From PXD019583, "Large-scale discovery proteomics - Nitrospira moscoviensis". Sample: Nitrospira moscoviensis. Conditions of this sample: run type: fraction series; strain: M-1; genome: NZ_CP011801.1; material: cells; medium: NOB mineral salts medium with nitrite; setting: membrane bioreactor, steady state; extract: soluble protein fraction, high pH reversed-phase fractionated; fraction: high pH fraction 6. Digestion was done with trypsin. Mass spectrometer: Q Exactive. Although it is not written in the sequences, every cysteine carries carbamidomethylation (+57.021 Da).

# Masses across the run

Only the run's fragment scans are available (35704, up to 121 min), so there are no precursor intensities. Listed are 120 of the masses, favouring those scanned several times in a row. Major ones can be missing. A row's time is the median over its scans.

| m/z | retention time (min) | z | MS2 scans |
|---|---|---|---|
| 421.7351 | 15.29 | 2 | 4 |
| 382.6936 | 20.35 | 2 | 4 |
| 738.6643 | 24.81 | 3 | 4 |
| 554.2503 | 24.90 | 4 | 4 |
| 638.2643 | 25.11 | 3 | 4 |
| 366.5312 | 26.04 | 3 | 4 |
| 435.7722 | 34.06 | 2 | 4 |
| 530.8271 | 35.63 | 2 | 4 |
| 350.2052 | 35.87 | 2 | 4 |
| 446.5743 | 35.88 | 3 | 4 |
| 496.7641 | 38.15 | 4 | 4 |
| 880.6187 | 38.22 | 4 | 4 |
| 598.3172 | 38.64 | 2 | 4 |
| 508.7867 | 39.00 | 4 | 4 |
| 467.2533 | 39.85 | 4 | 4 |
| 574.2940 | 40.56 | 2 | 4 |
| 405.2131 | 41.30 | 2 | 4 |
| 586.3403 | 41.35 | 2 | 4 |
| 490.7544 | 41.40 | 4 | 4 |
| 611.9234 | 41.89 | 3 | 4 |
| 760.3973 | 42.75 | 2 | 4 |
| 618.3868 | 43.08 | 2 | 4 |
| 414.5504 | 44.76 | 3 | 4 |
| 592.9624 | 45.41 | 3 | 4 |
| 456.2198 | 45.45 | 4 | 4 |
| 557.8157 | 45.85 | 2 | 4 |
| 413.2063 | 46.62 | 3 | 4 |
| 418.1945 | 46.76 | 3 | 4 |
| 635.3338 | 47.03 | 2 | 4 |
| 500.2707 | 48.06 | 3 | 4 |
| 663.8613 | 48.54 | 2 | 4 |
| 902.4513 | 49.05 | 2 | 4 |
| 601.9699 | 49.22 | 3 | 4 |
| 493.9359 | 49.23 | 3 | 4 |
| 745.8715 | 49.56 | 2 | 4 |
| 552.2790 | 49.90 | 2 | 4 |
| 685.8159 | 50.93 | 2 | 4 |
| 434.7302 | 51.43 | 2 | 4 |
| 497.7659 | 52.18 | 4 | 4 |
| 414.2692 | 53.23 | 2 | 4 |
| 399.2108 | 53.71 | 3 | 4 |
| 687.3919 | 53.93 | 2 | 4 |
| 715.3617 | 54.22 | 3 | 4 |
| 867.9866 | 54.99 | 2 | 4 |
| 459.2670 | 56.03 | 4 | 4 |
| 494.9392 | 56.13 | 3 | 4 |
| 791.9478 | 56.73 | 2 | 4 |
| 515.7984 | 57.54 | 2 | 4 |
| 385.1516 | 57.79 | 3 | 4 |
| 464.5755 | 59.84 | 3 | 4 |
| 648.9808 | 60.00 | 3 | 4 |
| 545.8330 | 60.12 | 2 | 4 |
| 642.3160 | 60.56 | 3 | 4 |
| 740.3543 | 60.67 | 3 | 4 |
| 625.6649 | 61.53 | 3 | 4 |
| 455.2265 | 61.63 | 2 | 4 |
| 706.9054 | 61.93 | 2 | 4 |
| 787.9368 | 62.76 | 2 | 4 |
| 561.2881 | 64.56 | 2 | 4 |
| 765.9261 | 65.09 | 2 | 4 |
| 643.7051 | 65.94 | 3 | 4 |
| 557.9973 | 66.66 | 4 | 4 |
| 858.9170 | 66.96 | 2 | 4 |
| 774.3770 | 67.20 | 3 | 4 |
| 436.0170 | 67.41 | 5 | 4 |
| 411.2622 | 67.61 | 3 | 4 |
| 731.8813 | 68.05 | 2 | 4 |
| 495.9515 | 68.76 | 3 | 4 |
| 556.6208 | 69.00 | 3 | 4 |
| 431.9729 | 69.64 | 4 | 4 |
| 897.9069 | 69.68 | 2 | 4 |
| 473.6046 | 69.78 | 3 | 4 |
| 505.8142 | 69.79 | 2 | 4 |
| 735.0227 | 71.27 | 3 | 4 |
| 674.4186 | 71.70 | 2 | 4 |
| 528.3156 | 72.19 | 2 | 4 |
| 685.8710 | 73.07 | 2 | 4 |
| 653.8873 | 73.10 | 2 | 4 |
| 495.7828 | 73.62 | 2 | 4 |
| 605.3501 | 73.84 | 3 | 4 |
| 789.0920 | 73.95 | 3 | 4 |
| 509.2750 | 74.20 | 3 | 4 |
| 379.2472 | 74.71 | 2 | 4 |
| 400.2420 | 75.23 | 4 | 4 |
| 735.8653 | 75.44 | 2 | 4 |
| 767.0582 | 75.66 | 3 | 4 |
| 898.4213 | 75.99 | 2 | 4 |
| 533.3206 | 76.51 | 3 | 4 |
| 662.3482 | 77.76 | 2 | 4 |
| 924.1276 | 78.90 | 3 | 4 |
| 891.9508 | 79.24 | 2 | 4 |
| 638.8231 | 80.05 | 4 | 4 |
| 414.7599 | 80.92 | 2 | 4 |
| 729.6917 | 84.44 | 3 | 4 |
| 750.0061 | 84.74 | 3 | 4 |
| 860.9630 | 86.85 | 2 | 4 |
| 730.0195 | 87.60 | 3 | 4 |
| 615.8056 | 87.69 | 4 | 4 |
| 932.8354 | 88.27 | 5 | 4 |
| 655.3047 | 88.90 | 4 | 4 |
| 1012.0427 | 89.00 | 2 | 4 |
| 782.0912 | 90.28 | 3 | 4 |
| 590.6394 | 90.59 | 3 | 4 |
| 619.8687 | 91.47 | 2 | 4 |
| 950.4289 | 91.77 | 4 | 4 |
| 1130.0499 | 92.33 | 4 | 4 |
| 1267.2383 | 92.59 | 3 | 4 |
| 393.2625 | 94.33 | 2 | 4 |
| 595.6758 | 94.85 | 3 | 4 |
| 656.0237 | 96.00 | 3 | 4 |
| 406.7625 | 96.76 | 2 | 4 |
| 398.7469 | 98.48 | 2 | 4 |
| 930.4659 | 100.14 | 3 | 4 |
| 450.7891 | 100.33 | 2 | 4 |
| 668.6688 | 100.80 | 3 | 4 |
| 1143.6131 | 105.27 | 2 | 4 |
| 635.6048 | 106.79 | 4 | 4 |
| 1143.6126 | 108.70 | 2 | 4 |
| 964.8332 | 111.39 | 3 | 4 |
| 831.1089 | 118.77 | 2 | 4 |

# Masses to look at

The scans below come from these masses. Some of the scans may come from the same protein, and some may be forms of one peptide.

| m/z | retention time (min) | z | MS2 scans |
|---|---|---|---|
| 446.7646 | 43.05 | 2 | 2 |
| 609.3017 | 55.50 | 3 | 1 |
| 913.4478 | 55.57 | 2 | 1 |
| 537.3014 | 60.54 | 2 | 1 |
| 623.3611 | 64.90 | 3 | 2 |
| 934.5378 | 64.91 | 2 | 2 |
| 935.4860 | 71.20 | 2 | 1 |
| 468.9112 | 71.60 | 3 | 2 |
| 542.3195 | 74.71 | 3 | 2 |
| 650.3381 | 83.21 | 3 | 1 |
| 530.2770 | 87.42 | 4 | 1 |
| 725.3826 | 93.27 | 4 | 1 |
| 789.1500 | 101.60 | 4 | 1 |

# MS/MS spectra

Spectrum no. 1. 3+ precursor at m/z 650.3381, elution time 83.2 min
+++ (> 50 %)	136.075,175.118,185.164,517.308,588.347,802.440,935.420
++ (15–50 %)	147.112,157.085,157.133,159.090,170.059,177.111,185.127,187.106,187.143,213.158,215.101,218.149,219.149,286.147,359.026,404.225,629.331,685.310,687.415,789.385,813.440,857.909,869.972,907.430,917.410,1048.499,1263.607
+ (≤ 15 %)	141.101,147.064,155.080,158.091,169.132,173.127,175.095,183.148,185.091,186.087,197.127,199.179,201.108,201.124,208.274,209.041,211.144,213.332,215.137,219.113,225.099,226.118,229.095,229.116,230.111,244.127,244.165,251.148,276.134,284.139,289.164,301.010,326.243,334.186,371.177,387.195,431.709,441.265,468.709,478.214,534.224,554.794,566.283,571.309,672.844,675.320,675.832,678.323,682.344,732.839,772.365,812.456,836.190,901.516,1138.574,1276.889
Fragment annotation:
| m/z | ion |
|---|---|
| 175.118 | y1 +R |
| 404.225 | y3 +TQ |
| 517.308 | y4 +L |
| 588.347 | y5 +A |
| 687.415 | y6 +V |
| 802.440 | y7 +D |
| 901.516 | y8 +V |
| 215.137 | b2 +LT |
| 772.365 | b7 |
| 935.420 | b8 +Y |
| 1048.499 | b9 +L |
| 158.091 | y1-NH3 |
| 286.147 | y2-NH3 |
| 387.195 | y3-NH3 |
| 197.127 | b2-H2O |
| 917.410 | b8-H2O |
| 187.143 | a2 |
| 907.430 | a8 |
| 136.075 | imm(Y) |
Proposed sequence: LTFHADSYLVDVALTQR
Certainty: 99%
Other contenders: none in contention
Source protein: Membrane protein insertase YidC (oxaA, A0A0K2G780)

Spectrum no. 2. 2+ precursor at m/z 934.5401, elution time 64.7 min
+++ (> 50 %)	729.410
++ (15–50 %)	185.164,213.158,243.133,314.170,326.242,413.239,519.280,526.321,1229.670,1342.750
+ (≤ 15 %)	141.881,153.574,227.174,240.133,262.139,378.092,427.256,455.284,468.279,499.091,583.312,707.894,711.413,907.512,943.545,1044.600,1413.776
Fragment annotation:
| m/z | ion |
|---|---|
| 262.139 | y2 +DK |
| 519.280 | y4 +EK |
| 729.410 | y6 +PI |
| 943.545 | y8 +TI |
| 1044.600 | y9 +T |
| 1229.670 | y11 +GQ |
| 1342.750 | y12 +I |
| 1413.776 | y13 +A |
| 213.158 | b2 +IV |
| 326.242 | b3 +L |
| 455.284 | b4 +E |
| 526.321 | b5 +A |
| 907.512 | b9-H2O |
| 185.164 | a2 |
| 243.133 | internal-LE |
| 314.170 | internal-LEA |
| 413.239 | internal-VLEA |
| 427.256 | internal-LEAI |
| 468.279 | internal-PIEK |
Proposed sequence: IVLEAIGQTTIPIEKDK
Certainty: 99%
Other contenders: none in contention
Source protein: 2,3-bisphosphoglycerate-dependent phosphoglycerate mutase (gpmA, A0A0K2G771)

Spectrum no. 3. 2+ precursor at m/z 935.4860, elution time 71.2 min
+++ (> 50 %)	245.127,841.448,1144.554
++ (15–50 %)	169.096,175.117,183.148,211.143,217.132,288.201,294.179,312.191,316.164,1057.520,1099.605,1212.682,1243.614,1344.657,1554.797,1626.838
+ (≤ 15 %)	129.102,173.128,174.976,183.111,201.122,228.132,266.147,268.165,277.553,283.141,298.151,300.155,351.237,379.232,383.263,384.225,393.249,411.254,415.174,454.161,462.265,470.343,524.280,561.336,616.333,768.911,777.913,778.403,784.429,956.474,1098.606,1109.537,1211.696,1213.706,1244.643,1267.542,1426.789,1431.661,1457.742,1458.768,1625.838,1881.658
Fragment annotation:
| m/z | ion |
|---|---|
| 175.117 | y1 +R |
| 288.201 | y2 +L |
| 616.333 | y5 +AQE |
| 784.429 | y7 +PA |
| 841.448 | y8 +G |
| 956.474 | y9 +D |
| 1057.520 | y10 +T |
| 1144.554 | y11 +S |
| 1243.614 | y12 +V |
| 1344.657 | y13 +T |
| 1457.742 | y14 +L |
| 1554.797 | y15 +P |
| 777.913 | y15 2+ |
| 1625.838 | y16 +A |
| 245.127 | b2 +FP |
| 316.164 | b3 +A |
| 768.911 | y15-H2O 2+ |
| 298.151 | b3-H2O |
| 217.132 | a2 |
| 169.096 | internal-PA |
| 173.128 | internal-TV-CO |
| 183.111 | internal-TV-H2O |
| 183.148 | internal-PL-CO |
| 201.122 | internal-TV |
| 211.143 | internal-PL |
| 266.147 | internal-PAP |
| 294.179 | internal-PLT-H2O |
| 312.191 | internal-PLT |
| 379.232 | internal-PAPL |
| 1626.838 | y16 13C |
Proposed sequence: FPAPLTVSTDGPAAQELR
Certainty: 99%
Other contenders: none in contention
Source protein: Membrane protein insertase YidC (oxaA, A0A0K2G780)

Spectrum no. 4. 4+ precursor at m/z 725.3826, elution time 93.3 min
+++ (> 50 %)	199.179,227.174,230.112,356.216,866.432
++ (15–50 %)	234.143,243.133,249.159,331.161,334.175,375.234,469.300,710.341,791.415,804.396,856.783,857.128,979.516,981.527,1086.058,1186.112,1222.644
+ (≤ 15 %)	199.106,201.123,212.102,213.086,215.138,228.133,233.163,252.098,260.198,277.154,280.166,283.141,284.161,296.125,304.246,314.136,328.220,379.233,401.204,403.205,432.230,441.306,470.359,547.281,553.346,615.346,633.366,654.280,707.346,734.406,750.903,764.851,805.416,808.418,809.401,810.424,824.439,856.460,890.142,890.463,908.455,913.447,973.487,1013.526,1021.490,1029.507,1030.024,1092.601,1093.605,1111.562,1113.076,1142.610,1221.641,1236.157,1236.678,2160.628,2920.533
Fragment annotation:
| m/z | ion |
|---|---|
| 234.143 | y2 +SK |
| 615.346 | y11 2+ |
| 750.903 | y13 2+ +RD |
| 808.418 | y14 2+ +D |
| 1029.507 | y18 2+ |
| 1086.058 | y19 2+ +L |
| 1142.610 | y20 2+ +I |
| 1186.112 | y21 2+ +S |
| 856.460 | y23 3+ +PV |
| 890.142 | y24 3+ +T |
| 230.112 | b2 +TQ |
| 331.161 | b3 +T |
| 201.123 | y4-NH3 2+ |
| 212.102 | b2-H2O |
| 213.086 | b2-NH3 |
| 314.136 | b3-NH3 |
| 284.161 | internal-PVS |
| 401.204 | internal-EALS |
Proposed sequence: TQTPVSILLVDDDRDNRDLLAEALSK at M+1
Certainty: 90%
Other contenders: none in contention
Source protein: Acetoacetate metabolism regulatory protein AtoC (atoC, A0A0K2GEA7)

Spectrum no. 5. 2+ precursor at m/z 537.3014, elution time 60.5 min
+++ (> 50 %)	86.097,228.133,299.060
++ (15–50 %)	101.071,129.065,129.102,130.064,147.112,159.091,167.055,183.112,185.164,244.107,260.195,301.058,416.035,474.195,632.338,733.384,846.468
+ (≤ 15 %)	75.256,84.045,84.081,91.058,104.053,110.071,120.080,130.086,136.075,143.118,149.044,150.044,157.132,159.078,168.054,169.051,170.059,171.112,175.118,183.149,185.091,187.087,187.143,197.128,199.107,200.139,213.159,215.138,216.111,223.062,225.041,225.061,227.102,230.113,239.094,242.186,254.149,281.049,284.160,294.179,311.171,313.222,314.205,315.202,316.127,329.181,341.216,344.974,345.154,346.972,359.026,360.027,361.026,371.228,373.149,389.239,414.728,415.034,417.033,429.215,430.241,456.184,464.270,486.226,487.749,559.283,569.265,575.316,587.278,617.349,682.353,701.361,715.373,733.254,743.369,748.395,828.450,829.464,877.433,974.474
Fragment annotation:
| m/z | ion |
|---|---|
| 147.112 | y1 +K |
| 260.195 | y2 +L |
| 389.239 | y3 +E |
| 575.316 | y4 +W |
| 632.338 | y5 +G |
| 733.384 | y6 +T |
| 846.468 | y7 +L |
| 129.065 | b2 +GA |
| 228.133 | b3 +V |
| 341.216 | b4 +L |
| 129.102 | y1-H2O |
| 130.086 | y1-NH3 |
| 242.186 | y2-H2O |
| 371.228 | y3-H2O |
| 715.373 | y6-H2O |
| 828.450 | y7-H2O |
| 414.728 | y7-H2O 2+ |
| 464.270 | y8-H2O 2+ |
| 101.071 | a2 |
| 200.139 | a3 |
| 313.222 | a4 |
| 314.205 | internal-VLT |
| 345.154 | internal-TGW |
| 373.149 | internal-GWE |
| 429.215 | internal-WEL |
| 474.195 | internal-TGWE |
| 84.045 | imm(E-H2O) |
| 84.081 | imm(K-NH3) |
| 86.097 | imm(L/I) |
| 159.091 | imm(W) |
Proposed sequence: GAVLTGWELK
Certainty: 99%
Other contenders: none in contention
Source protein: Membrane protein insertase YidC (oxaA, A0A0K2G780)

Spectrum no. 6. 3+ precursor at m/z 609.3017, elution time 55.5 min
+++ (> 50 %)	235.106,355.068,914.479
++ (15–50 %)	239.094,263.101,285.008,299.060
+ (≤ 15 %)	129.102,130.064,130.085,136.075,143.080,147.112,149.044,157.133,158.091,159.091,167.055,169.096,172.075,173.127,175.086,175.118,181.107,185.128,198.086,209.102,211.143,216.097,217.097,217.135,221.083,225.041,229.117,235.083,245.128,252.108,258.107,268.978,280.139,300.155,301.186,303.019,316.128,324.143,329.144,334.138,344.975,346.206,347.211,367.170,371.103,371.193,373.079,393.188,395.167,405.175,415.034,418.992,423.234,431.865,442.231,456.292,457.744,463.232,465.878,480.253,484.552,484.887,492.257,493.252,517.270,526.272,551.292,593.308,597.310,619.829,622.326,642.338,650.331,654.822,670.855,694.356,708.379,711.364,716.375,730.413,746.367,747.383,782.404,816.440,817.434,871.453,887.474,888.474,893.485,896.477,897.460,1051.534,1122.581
Fragment annotation:
| m/z | ion |
|---|---|
| 175.118 | y1 +R |
| 423.234 | y3 +TF |
| 716.375 | y6 +GHV |
| 817.434 | y7 +T |
| 914.479 | y8 +P |
| 457.744 | y8 2+ |
| 1051.534 | y9 +H |
| 526.272 | y9 2+ |
| 1122.581 | y10 +A |
| 597.310 | y11 2+ +A |
| 654.822 | y12 2+ +D |
| 711.364 | y13 2+ +L |
| 782.404 | y15 2+ +AA |
| 263.101 | b2 +DF |
| 334.138 | b3 +A |
| 405.175 | b4 +A |
| 158.091 | y1-NH3 |
| 642.338 | y5-NH3 |
| 896.477 | y8-H2O |
| 897.460 | y8-NH3 |
| 517.270 | y9-H2O 2+ |
| 316.128 | b3-H2O |
| 235.106 | a2 |
| 258.107 | internal-DAA |
| 280.139 | internal-AAH |
| 300.155 | internal-ALD |
| 371.193 | internal-AALD |
| 393.188 | internal-HPTG |
| 395.167 | internal-DAAH |
| 492.257 | internal-PTGHV |
Proposed sequence: DFAALDAAHPTGHVTFR
Certainty: 99%
Other contenders: none in contention
Source protein: Membrane protein insertase YidC (oxaA, A0A0K2G780)

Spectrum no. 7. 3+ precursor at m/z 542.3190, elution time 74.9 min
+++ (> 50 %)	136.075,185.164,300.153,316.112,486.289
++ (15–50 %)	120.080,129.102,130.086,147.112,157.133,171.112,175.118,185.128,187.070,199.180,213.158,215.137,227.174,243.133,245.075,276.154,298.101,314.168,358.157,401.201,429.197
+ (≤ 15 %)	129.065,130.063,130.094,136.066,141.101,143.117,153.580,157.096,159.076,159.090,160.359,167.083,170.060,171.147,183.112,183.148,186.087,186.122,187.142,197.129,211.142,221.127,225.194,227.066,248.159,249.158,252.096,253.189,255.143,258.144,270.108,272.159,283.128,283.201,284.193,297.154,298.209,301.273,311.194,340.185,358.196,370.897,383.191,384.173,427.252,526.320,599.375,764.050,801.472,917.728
Compared with scan 2, the neutral mass is about 243.13 Da lighter. The peaks in common include that scan's b2 and b5. Shifted by that mass: scan 2's y4 to 276.154 (y2 here), y6 to 486.289 (y4 here), y9 to 801.472 (y7 here).
Fragment annotation:
| m/z | ion |
|---|---|
| 147.112 | y1 +K |
| 276.154 | y2 +E |
| 486.289 | y4 +PI |
| 599.375 | y5 +I |
| 801.472 | y7 +TT |
| 213.158 | b2 +IV |
| 526.320 | b5 +LEA |
| 129.102 | y1-H2O |
| 130.086 | y1-NH3 |
| 258.144 | y2-H2O |
| 185.164 | a2 |
Proposed sequence: IVLEAIGQTTIPIEK
Certainty: 99%
Other contenders: none in contention
Source protein: 2,3-bisphosphoglycerate-dependent phosphoglycerate mutase (gpmA, A0A0K2G771)

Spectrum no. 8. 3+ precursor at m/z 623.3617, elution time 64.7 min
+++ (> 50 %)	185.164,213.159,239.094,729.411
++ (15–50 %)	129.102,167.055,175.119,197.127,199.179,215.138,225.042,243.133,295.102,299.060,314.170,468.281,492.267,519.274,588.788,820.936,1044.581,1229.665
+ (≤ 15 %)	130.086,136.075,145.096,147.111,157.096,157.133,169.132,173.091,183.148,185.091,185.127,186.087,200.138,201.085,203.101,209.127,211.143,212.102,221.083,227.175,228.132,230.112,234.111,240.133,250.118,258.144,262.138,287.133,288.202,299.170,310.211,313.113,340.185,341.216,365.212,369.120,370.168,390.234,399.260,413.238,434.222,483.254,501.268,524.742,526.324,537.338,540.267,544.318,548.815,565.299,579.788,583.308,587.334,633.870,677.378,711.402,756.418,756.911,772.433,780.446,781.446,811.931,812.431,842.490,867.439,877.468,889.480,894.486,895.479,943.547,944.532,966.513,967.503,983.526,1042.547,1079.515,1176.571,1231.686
Same neutral mass as scan 2, at another charge and at about the same time. Recurring here: that scan's b2, b5, y2, y4, y6, y8, y9 and y11.
Fragment annotation:
| m/z | ion |
|---|---|
| 147.111 | y1 +K |
| 262.138 | y2 +D |
| 390.234 | y3 +K |
| 519.274 | y4 +E |
| 729.411 | y6 +PI |
| 365.212 | y6 2+ |
| 842.490 | y7 +I |
| 943.547 | y8 +T |
| 1044.581 | y9 +T |
| 1229.665 | y11 +GQ |
| 213.159 | b2 +IV |
| 526.324 | b5 +LEA |
| 129.102 | y1-H2O |
| 130.086 | y1-NH3 |
| 501.268 | y4-H2O |
| 711.402 | y6-H2O |
| 413.238 | y7-NH3 2+ |
| 185.164 | a2 |
| 287.133 | internal-GQT |
| 299.170 | internal-IGQ |
| 314.170 | internal-LEA |
| 340.185 | internal-PIE |
| 468.281 | internal-PIEK |
| 583.308 | internal-PIEKD |
Proposed sequence: IVLEAIGQTTIPIEKDK
Certainty: 99%
Other contenders: none in contention
Source protein: 2,3-bisphosphoglycerate-dependent phosphoglycerate mutase (gpmA, A0A0K2G771)

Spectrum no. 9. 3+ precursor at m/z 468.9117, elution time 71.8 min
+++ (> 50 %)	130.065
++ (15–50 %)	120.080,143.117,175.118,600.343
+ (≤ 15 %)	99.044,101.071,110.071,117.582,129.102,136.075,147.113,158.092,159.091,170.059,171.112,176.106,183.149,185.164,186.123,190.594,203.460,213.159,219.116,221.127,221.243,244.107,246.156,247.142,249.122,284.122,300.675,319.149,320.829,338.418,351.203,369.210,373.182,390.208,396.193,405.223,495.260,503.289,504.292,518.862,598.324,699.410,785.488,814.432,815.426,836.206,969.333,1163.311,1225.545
Fragment annotation:
| m/z | ion |
|---|---|
| 175.118 | y1 +R |
| 390.208 | y3 +SQ |
| 503.289 | y4 +L |
| 600.343 | y5 +P |
| 300.675 | y5 2+ |
| 699.410 | y6 +V |
| 814.432 | y7 +D |
| 249.122 | b2 +FT |
| 158.092 | y1-NH3 |
| 373.182 | y3-NH3 |
| 221.127 | a2 |
| 101.071 | imm(Q) |
| 120.080 | imm(F) |
| 159.091 | imm(W) |
Proposed sequence: FTGWVDVPLSQR
Certainty: 99%
Other contenders: none in contention
Source protein: 2,3-bisphosphoglycerate-dependent phosphoglycerate mutase (gpmA, A0A0K2G771)

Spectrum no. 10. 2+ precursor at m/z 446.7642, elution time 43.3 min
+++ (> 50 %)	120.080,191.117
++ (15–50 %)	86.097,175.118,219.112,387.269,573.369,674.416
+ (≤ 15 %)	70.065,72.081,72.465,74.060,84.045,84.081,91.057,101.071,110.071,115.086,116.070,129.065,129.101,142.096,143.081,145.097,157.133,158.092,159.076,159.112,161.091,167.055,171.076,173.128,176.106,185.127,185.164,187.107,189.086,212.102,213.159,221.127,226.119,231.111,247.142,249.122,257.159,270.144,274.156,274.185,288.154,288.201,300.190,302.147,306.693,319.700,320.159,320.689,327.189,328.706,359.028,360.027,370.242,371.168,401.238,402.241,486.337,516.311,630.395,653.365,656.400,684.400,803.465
Fragment annotation:
| m/z | ion |
|---|---|
| 175.118 | y1 +R |
| 274.185 | y2 +V |
| 387.269 | y3 +L |
| 486.337 | y4 +V |
| 573.369 | y5 +S |
| 674.416 | y6 +T |
| 219.112 | b2 +AF |
| 320.159 | b3 +T |
| 158.092 | y1-NH3 |
| 257.159 | y2-NH3 |
| 370.242 | y3-NH3 |
| 656.400 | y6-H2O |
| 328.706 | y6-H2O 2+ |
| 803.465 | y7-H2O |
| 402.241 | y7-H2O 2+ |
| 302.147 | b3-H2O |
| 191.117 | a2 |
| 159.112 | internal-SV-CO |
| 161.091 | internal-TS-CO |
| 171.076 | internal-TS-H2O |
| 185.164 | internal-VL-CO |
| 187.107 | internal-SV |
| 189.086 | internal-TS |
| 213.159 | internal-VL |
| 221.127 | internal-FT-CO |
| 231.111 | internal-FT-H2O |
| 249.122 | internal-FT |
| 270.144 | internal-TSV-H2O |
| 288.154 | internal-TSV |
| 300.190 | internal-SVL |
| 401.238 | internal-TSVL |
| 72.081 | imm(V) |
| 74.060 | imm(T) |
| 86.097 | imm(L/I) |
| 120.080 | imm(F) |
Proposed sequence: AFTSVLVR
Certainty: 99%
Other contenders: none in contention
Source protein: 2,3-bisphosphoglycerate-dependent phosphoglycerate mutase (gpmA, A0A0K2G771)

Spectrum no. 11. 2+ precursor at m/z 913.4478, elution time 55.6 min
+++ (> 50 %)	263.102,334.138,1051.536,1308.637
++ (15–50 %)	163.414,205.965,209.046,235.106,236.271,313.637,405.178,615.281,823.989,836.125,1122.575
The same neutral mass as scan 6, at another charge and at about the same time. Recurring here: scan 6's b2, b3, b4, y9 and y10.
Fragment annotation:
| m/z | ion |
|---|---|
| 1051.536 | y9 |
| 1122.575 | y10 +A |
| 1308.637 | y12 +DA |
| 263.102 | b2 +DF |
| 334.138 | b3 +A |
| 405.178 | b4 +A |
| 615.281 | b6-H2O |
| 235.106 | a2 |
Proposed sequence: DFAALDAAHPTGHVTFR
Certainty: 90%
Other contenders: none in contention
Source protein: Membrane protein insertase YidC (oxaA, A0A0K2G780)

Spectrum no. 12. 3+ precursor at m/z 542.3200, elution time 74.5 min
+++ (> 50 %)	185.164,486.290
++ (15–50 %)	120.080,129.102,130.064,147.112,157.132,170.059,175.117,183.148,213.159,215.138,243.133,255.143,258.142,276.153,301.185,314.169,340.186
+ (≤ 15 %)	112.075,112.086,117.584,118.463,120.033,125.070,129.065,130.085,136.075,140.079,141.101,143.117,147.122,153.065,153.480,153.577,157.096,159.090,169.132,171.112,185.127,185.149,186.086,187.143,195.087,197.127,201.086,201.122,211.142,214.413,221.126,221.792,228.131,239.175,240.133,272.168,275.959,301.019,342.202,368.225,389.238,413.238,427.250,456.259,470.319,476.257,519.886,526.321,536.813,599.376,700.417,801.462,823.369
Same precursor as scan 7 and at about the same time. The peaks in common include that scan's b2, b5, y1, y2, y4, y5 and y7.
Fragment annotation:
| m/z | ion |
|---|---|
| 147.112 | y1 +K |
| 276.153 | y2 +E |
| 389.238 | y3 +I |
| 486.290 | y4 +P |
| 599.376 | y5 +I |
| 700.417 | y6 +T |
| 801.462 | y7 +T |
| 213.159 | b2 +IV |
| 526.321 | b5 +LEA |
| 129.102 | y1-H2O |
| 130.085 | y1-NH3 |
| 258.142 | y2-H2O |
| 342.202 | y6-NH3 2+ |
| 456.259 | y8-H2O 2+ |
| 185.164 | a2 |
| 314.169 | internal-LEA |
| 340.186 | internal-PIE |
| 413.238 | internal-VLEA |
| 427.250 | internal-LEAI |
Proposed sequence: IVLEAIGQTTIPIEK
Certainty: 99%
Other contenders: none in contention
Source protein: 2,3-bisphosphoglycerate-dependent phosphoglycerate mutase (gpmA, A0A0K2G771)

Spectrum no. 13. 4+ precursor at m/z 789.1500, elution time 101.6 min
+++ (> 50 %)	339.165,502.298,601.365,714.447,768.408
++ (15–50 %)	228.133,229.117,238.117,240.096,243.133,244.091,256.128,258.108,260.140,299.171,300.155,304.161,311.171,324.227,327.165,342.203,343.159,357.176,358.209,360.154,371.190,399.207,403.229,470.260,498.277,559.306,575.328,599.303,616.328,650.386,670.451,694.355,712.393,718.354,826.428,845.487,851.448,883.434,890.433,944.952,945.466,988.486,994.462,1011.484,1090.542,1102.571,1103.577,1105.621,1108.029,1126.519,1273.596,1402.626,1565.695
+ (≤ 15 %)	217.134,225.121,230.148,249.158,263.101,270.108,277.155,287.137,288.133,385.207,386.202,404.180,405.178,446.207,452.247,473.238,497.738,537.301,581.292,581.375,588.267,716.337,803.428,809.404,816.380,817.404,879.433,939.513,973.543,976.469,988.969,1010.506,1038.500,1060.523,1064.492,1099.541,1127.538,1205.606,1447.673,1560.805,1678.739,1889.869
Fragment annotation:
| m/z | ion |
|---|---|
| 399.207 | y3 +SHR |
| 498.277 | y4 +V |
| 768.408 | y7 +GNV |
| 883.434 | y8 +N(deam) |
| 1011.484 | y9 +Q |
| 1126.519 | y10 +D |
| 1273.596 | y11 +F |
| 1402.626 | y12 +E |
| 1565.695 | y13 +Y |
| 944.952 | y16 2+ +PLL |
| 1108.029 | y20 2+ |
| 258.108 | b2 +EQ |
| 357.176 | b3 +V |
| 470.260 | b4 +L |
| 599.303 | b5 +E |
| 712.393 | b6 +L |
| 826.428 | b7 +N |
| 939.513 | b8 +I |
| 694.355 | y6-NH3 |
| 994.462 | y9-NH3 |
| 497.738 | y9-NH3 2+ |
| 240.096 | b2-H2O |
| 339.165 | b3-H2O |
| 452.247 | b4-H2O |
| 581.292 | b5-H2O |
| 809.404 | b7-NH3 |
| 238.117 | internal-PTG-H2O |
| 256.128 | internal-PTG |
| 324.227 | internal-PLL |
| 327.165 | internal-PTGA |
| 342.203 | internal-VLE |
| 537.301 | internal-PTGAPL |
| 616.328 | internal-PLLYE |
Proposed sequence: EQVLELNIPTGAPLLYEFDQN(deam)GNVVSHR
Certainty: 98%
Other contenders: none in contention
Source protein: 2,3-bisphosphoglycerate-dependent phosphoglycerate mutase (gpmA, A0A0K2G771)

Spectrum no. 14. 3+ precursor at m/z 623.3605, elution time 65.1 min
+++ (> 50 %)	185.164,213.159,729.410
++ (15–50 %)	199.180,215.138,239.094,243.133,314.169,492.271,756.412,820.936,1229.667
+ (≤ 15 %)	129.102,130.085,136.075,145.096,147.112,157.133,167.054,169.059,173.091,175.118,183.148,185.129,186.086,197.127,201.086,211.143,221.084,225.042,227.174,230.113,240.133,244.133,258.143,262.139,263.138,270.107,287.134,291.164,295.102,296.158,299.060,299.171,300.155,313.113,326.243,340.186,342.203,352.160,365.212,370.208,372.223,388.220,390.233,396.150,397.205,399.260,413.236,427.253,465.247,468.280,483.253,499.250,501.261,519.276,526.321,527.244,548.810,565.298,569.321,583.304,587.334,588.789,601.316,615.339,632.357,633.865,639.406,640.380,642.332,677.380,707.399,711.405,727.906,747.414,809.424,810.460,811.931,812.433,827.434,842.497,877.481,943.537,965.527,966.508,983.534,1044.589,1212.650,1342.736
Same precursor as scan 8 and at about the same time. The peaks in common include scan 8's y3, y4, y6, y6 2+, y7, y8, y9 and y11.
Fragment annotation:
| m/z | ion |
|---|---|
| 147.112 | y1 +K |
| 262.139 | y2 +D |
| 390.233 | y3 +K |
| 519.276 | y4 +E |
| 632.357 | y5 +I |
| 729.410 | y6 +P |
| 365.212 | y6 2+ |
| 842.497 | y7 +I |
| 943.537 | y8 +T |
| 1044.589 | y9 +T |
| 1229.667 | y11 +GQ |
| 615.339 | y11 2+ |
| 707.399 | y13 2+ +AI |
| 213.159 | b2 +IV |
| 326.243 | b3 +L |
| 526.321 | b5 +EA |
| 639.406 | b6 +I |
| 129.102 | y1-H2O |
| 130.085 | y1-NH3 |
| 372.223 | y3-H2O |
| 501.261 | y4-H2O |
| 711.405 | y6-H2O |
| 413.236 | y7-NH3 2+ |
| 1212.650 | y11-NH3 |
| 185.164 | a2 |
| 157.133 | internal-AI-CO |
| 173.091 | internal-EA-CO |
| 183.148 | internal-IP-CO |
| 185.129 | internal-AI |
| 186.086 | internal-GQ |
| 197.127 | internal-TI-H2O |
| 201.086 | internal-EA |
| 211.143 | internal-IP |
| 215.138 | internal-TI |
| 230.113 | internal-QT |
| 240.133 | internal-EK-H2O |
| 243.133 | internal-LE |
| 258.143 | internal-EK |
| 287.134 | internal-GQT |
| 296.158 | internal-LEA-H2O |
| 299.171 | internal-IGQ |
| 314.169 | internal-LEA |
| 340.186 | internal-PIE |
| 342.203 | internal-VLE |
| 370.208 | internal-AIGQ |
| 427.253 | internal-LEAI |
| 468.280 | internal-PIEK |
| 583.304 | internal-PIEKD |
Proposed sequence: IVLEAIGQTTIPIEKDK
Certainty: 99%
Other contenders: none in contention
Source protein: 2,3-bisphosphoglycerate-dependent phosphoglycerate mutase (gpmA, A0A0K2G771)

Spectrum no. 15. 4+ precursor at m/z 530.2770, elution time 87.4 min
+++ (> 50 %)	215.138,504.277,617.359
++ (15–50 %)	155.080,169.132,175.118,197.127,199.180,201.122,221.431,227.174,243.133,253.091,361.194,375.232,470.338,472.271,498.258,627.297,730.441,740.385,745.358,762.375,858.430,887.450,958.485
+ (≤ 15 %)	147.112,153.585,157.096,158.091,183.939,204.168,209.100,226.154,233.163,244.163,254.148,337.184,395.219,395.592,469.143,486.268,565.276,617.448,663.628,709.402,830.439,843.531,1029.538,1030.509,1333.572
Fragment annotation:
| m/z | ion |
|---|---|
| 175.118 | y1 +R |
| 361.194 | y2 +W |
| 498.258 | y3 +H |
| 627.297 | y4 +E |
| 740.385 | y5 +L |
| 887.450 | y6 +F |
| 958.485 | y7 +A |
| 243.133 | b2 +IE |
| 158.091 | y1-NH3 |
| 215.138 | a2 |
| 254.148 | internal-GPV |
Proposed sequence: IEGPVVHDLQAAFLEHWR at M+1
Certainty: 98%
Other contenders: none in contention
Source protein: Phospholipase D Active site motif family protein (cls, A0A0K2GBV4)

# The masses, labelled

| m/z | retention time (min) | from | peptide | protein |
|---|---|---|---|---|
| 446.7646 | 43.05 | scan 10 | AFTSVLVR | gpmA |
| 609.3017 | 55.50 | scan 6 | DFAALDAAHPTGHVTFR | oxaA |
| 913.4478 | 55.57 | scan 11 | DFAALDAAHPTGHVTFR | oxaA |
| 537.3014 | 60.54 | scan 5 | GAVLTGWELK | oxaA |
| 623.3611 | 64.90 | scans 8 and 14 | IVLEAIGQTTIPIEKDK | gpmA |
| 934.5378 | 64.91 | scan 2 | IVLEAIGQTTIPIEKDK | gpmA |
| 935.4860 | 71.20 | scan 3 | FPAPLTVSTDGPAAQELR | oxaA |
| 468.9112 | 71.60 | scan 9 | FTGWVDVPLSQR | gpmA |
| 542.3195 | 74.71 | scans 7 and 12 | IVLEAIGQTTIPIEK | gpmA |
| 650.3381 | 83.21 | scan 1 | LTFHADSYLVDVALTQR | oxaA |
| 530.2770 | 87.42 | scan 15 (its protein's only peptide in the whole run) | IEGPVVHDLQAAFLEHWR at M+1 | cls (rests on one peptide) |
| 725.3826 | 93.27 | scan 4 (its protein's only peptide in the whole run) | TQTPVSILLVDDDRDNRDLLAEALSK at M+1 | atoC (rests on one peptide) |
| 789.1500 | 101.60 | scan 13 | EQVLELNIPTGAPLLYEFDQN(deam)GNVVSHR | gpmA |

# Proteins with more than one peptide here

- Scans 1, 3, 5, 6 and 11: 4 peptides of Membrane protein insertase YidC (oxaA, A0A0K2G780). These scans cover residues 106-115, 136-153, 162-178 and 192-208 of its 563 residues.
- Scans 2, 7, 8, 9, 10, 12, 13 and 14: 5 peptides of 2,3-bisphosphoglycerate-dependent phosphoglycerate mutase (gpmA, A0A0K2G771). These scans cover residues 20-31, 51-58, 65-81 and 172-199 of its 201 residues.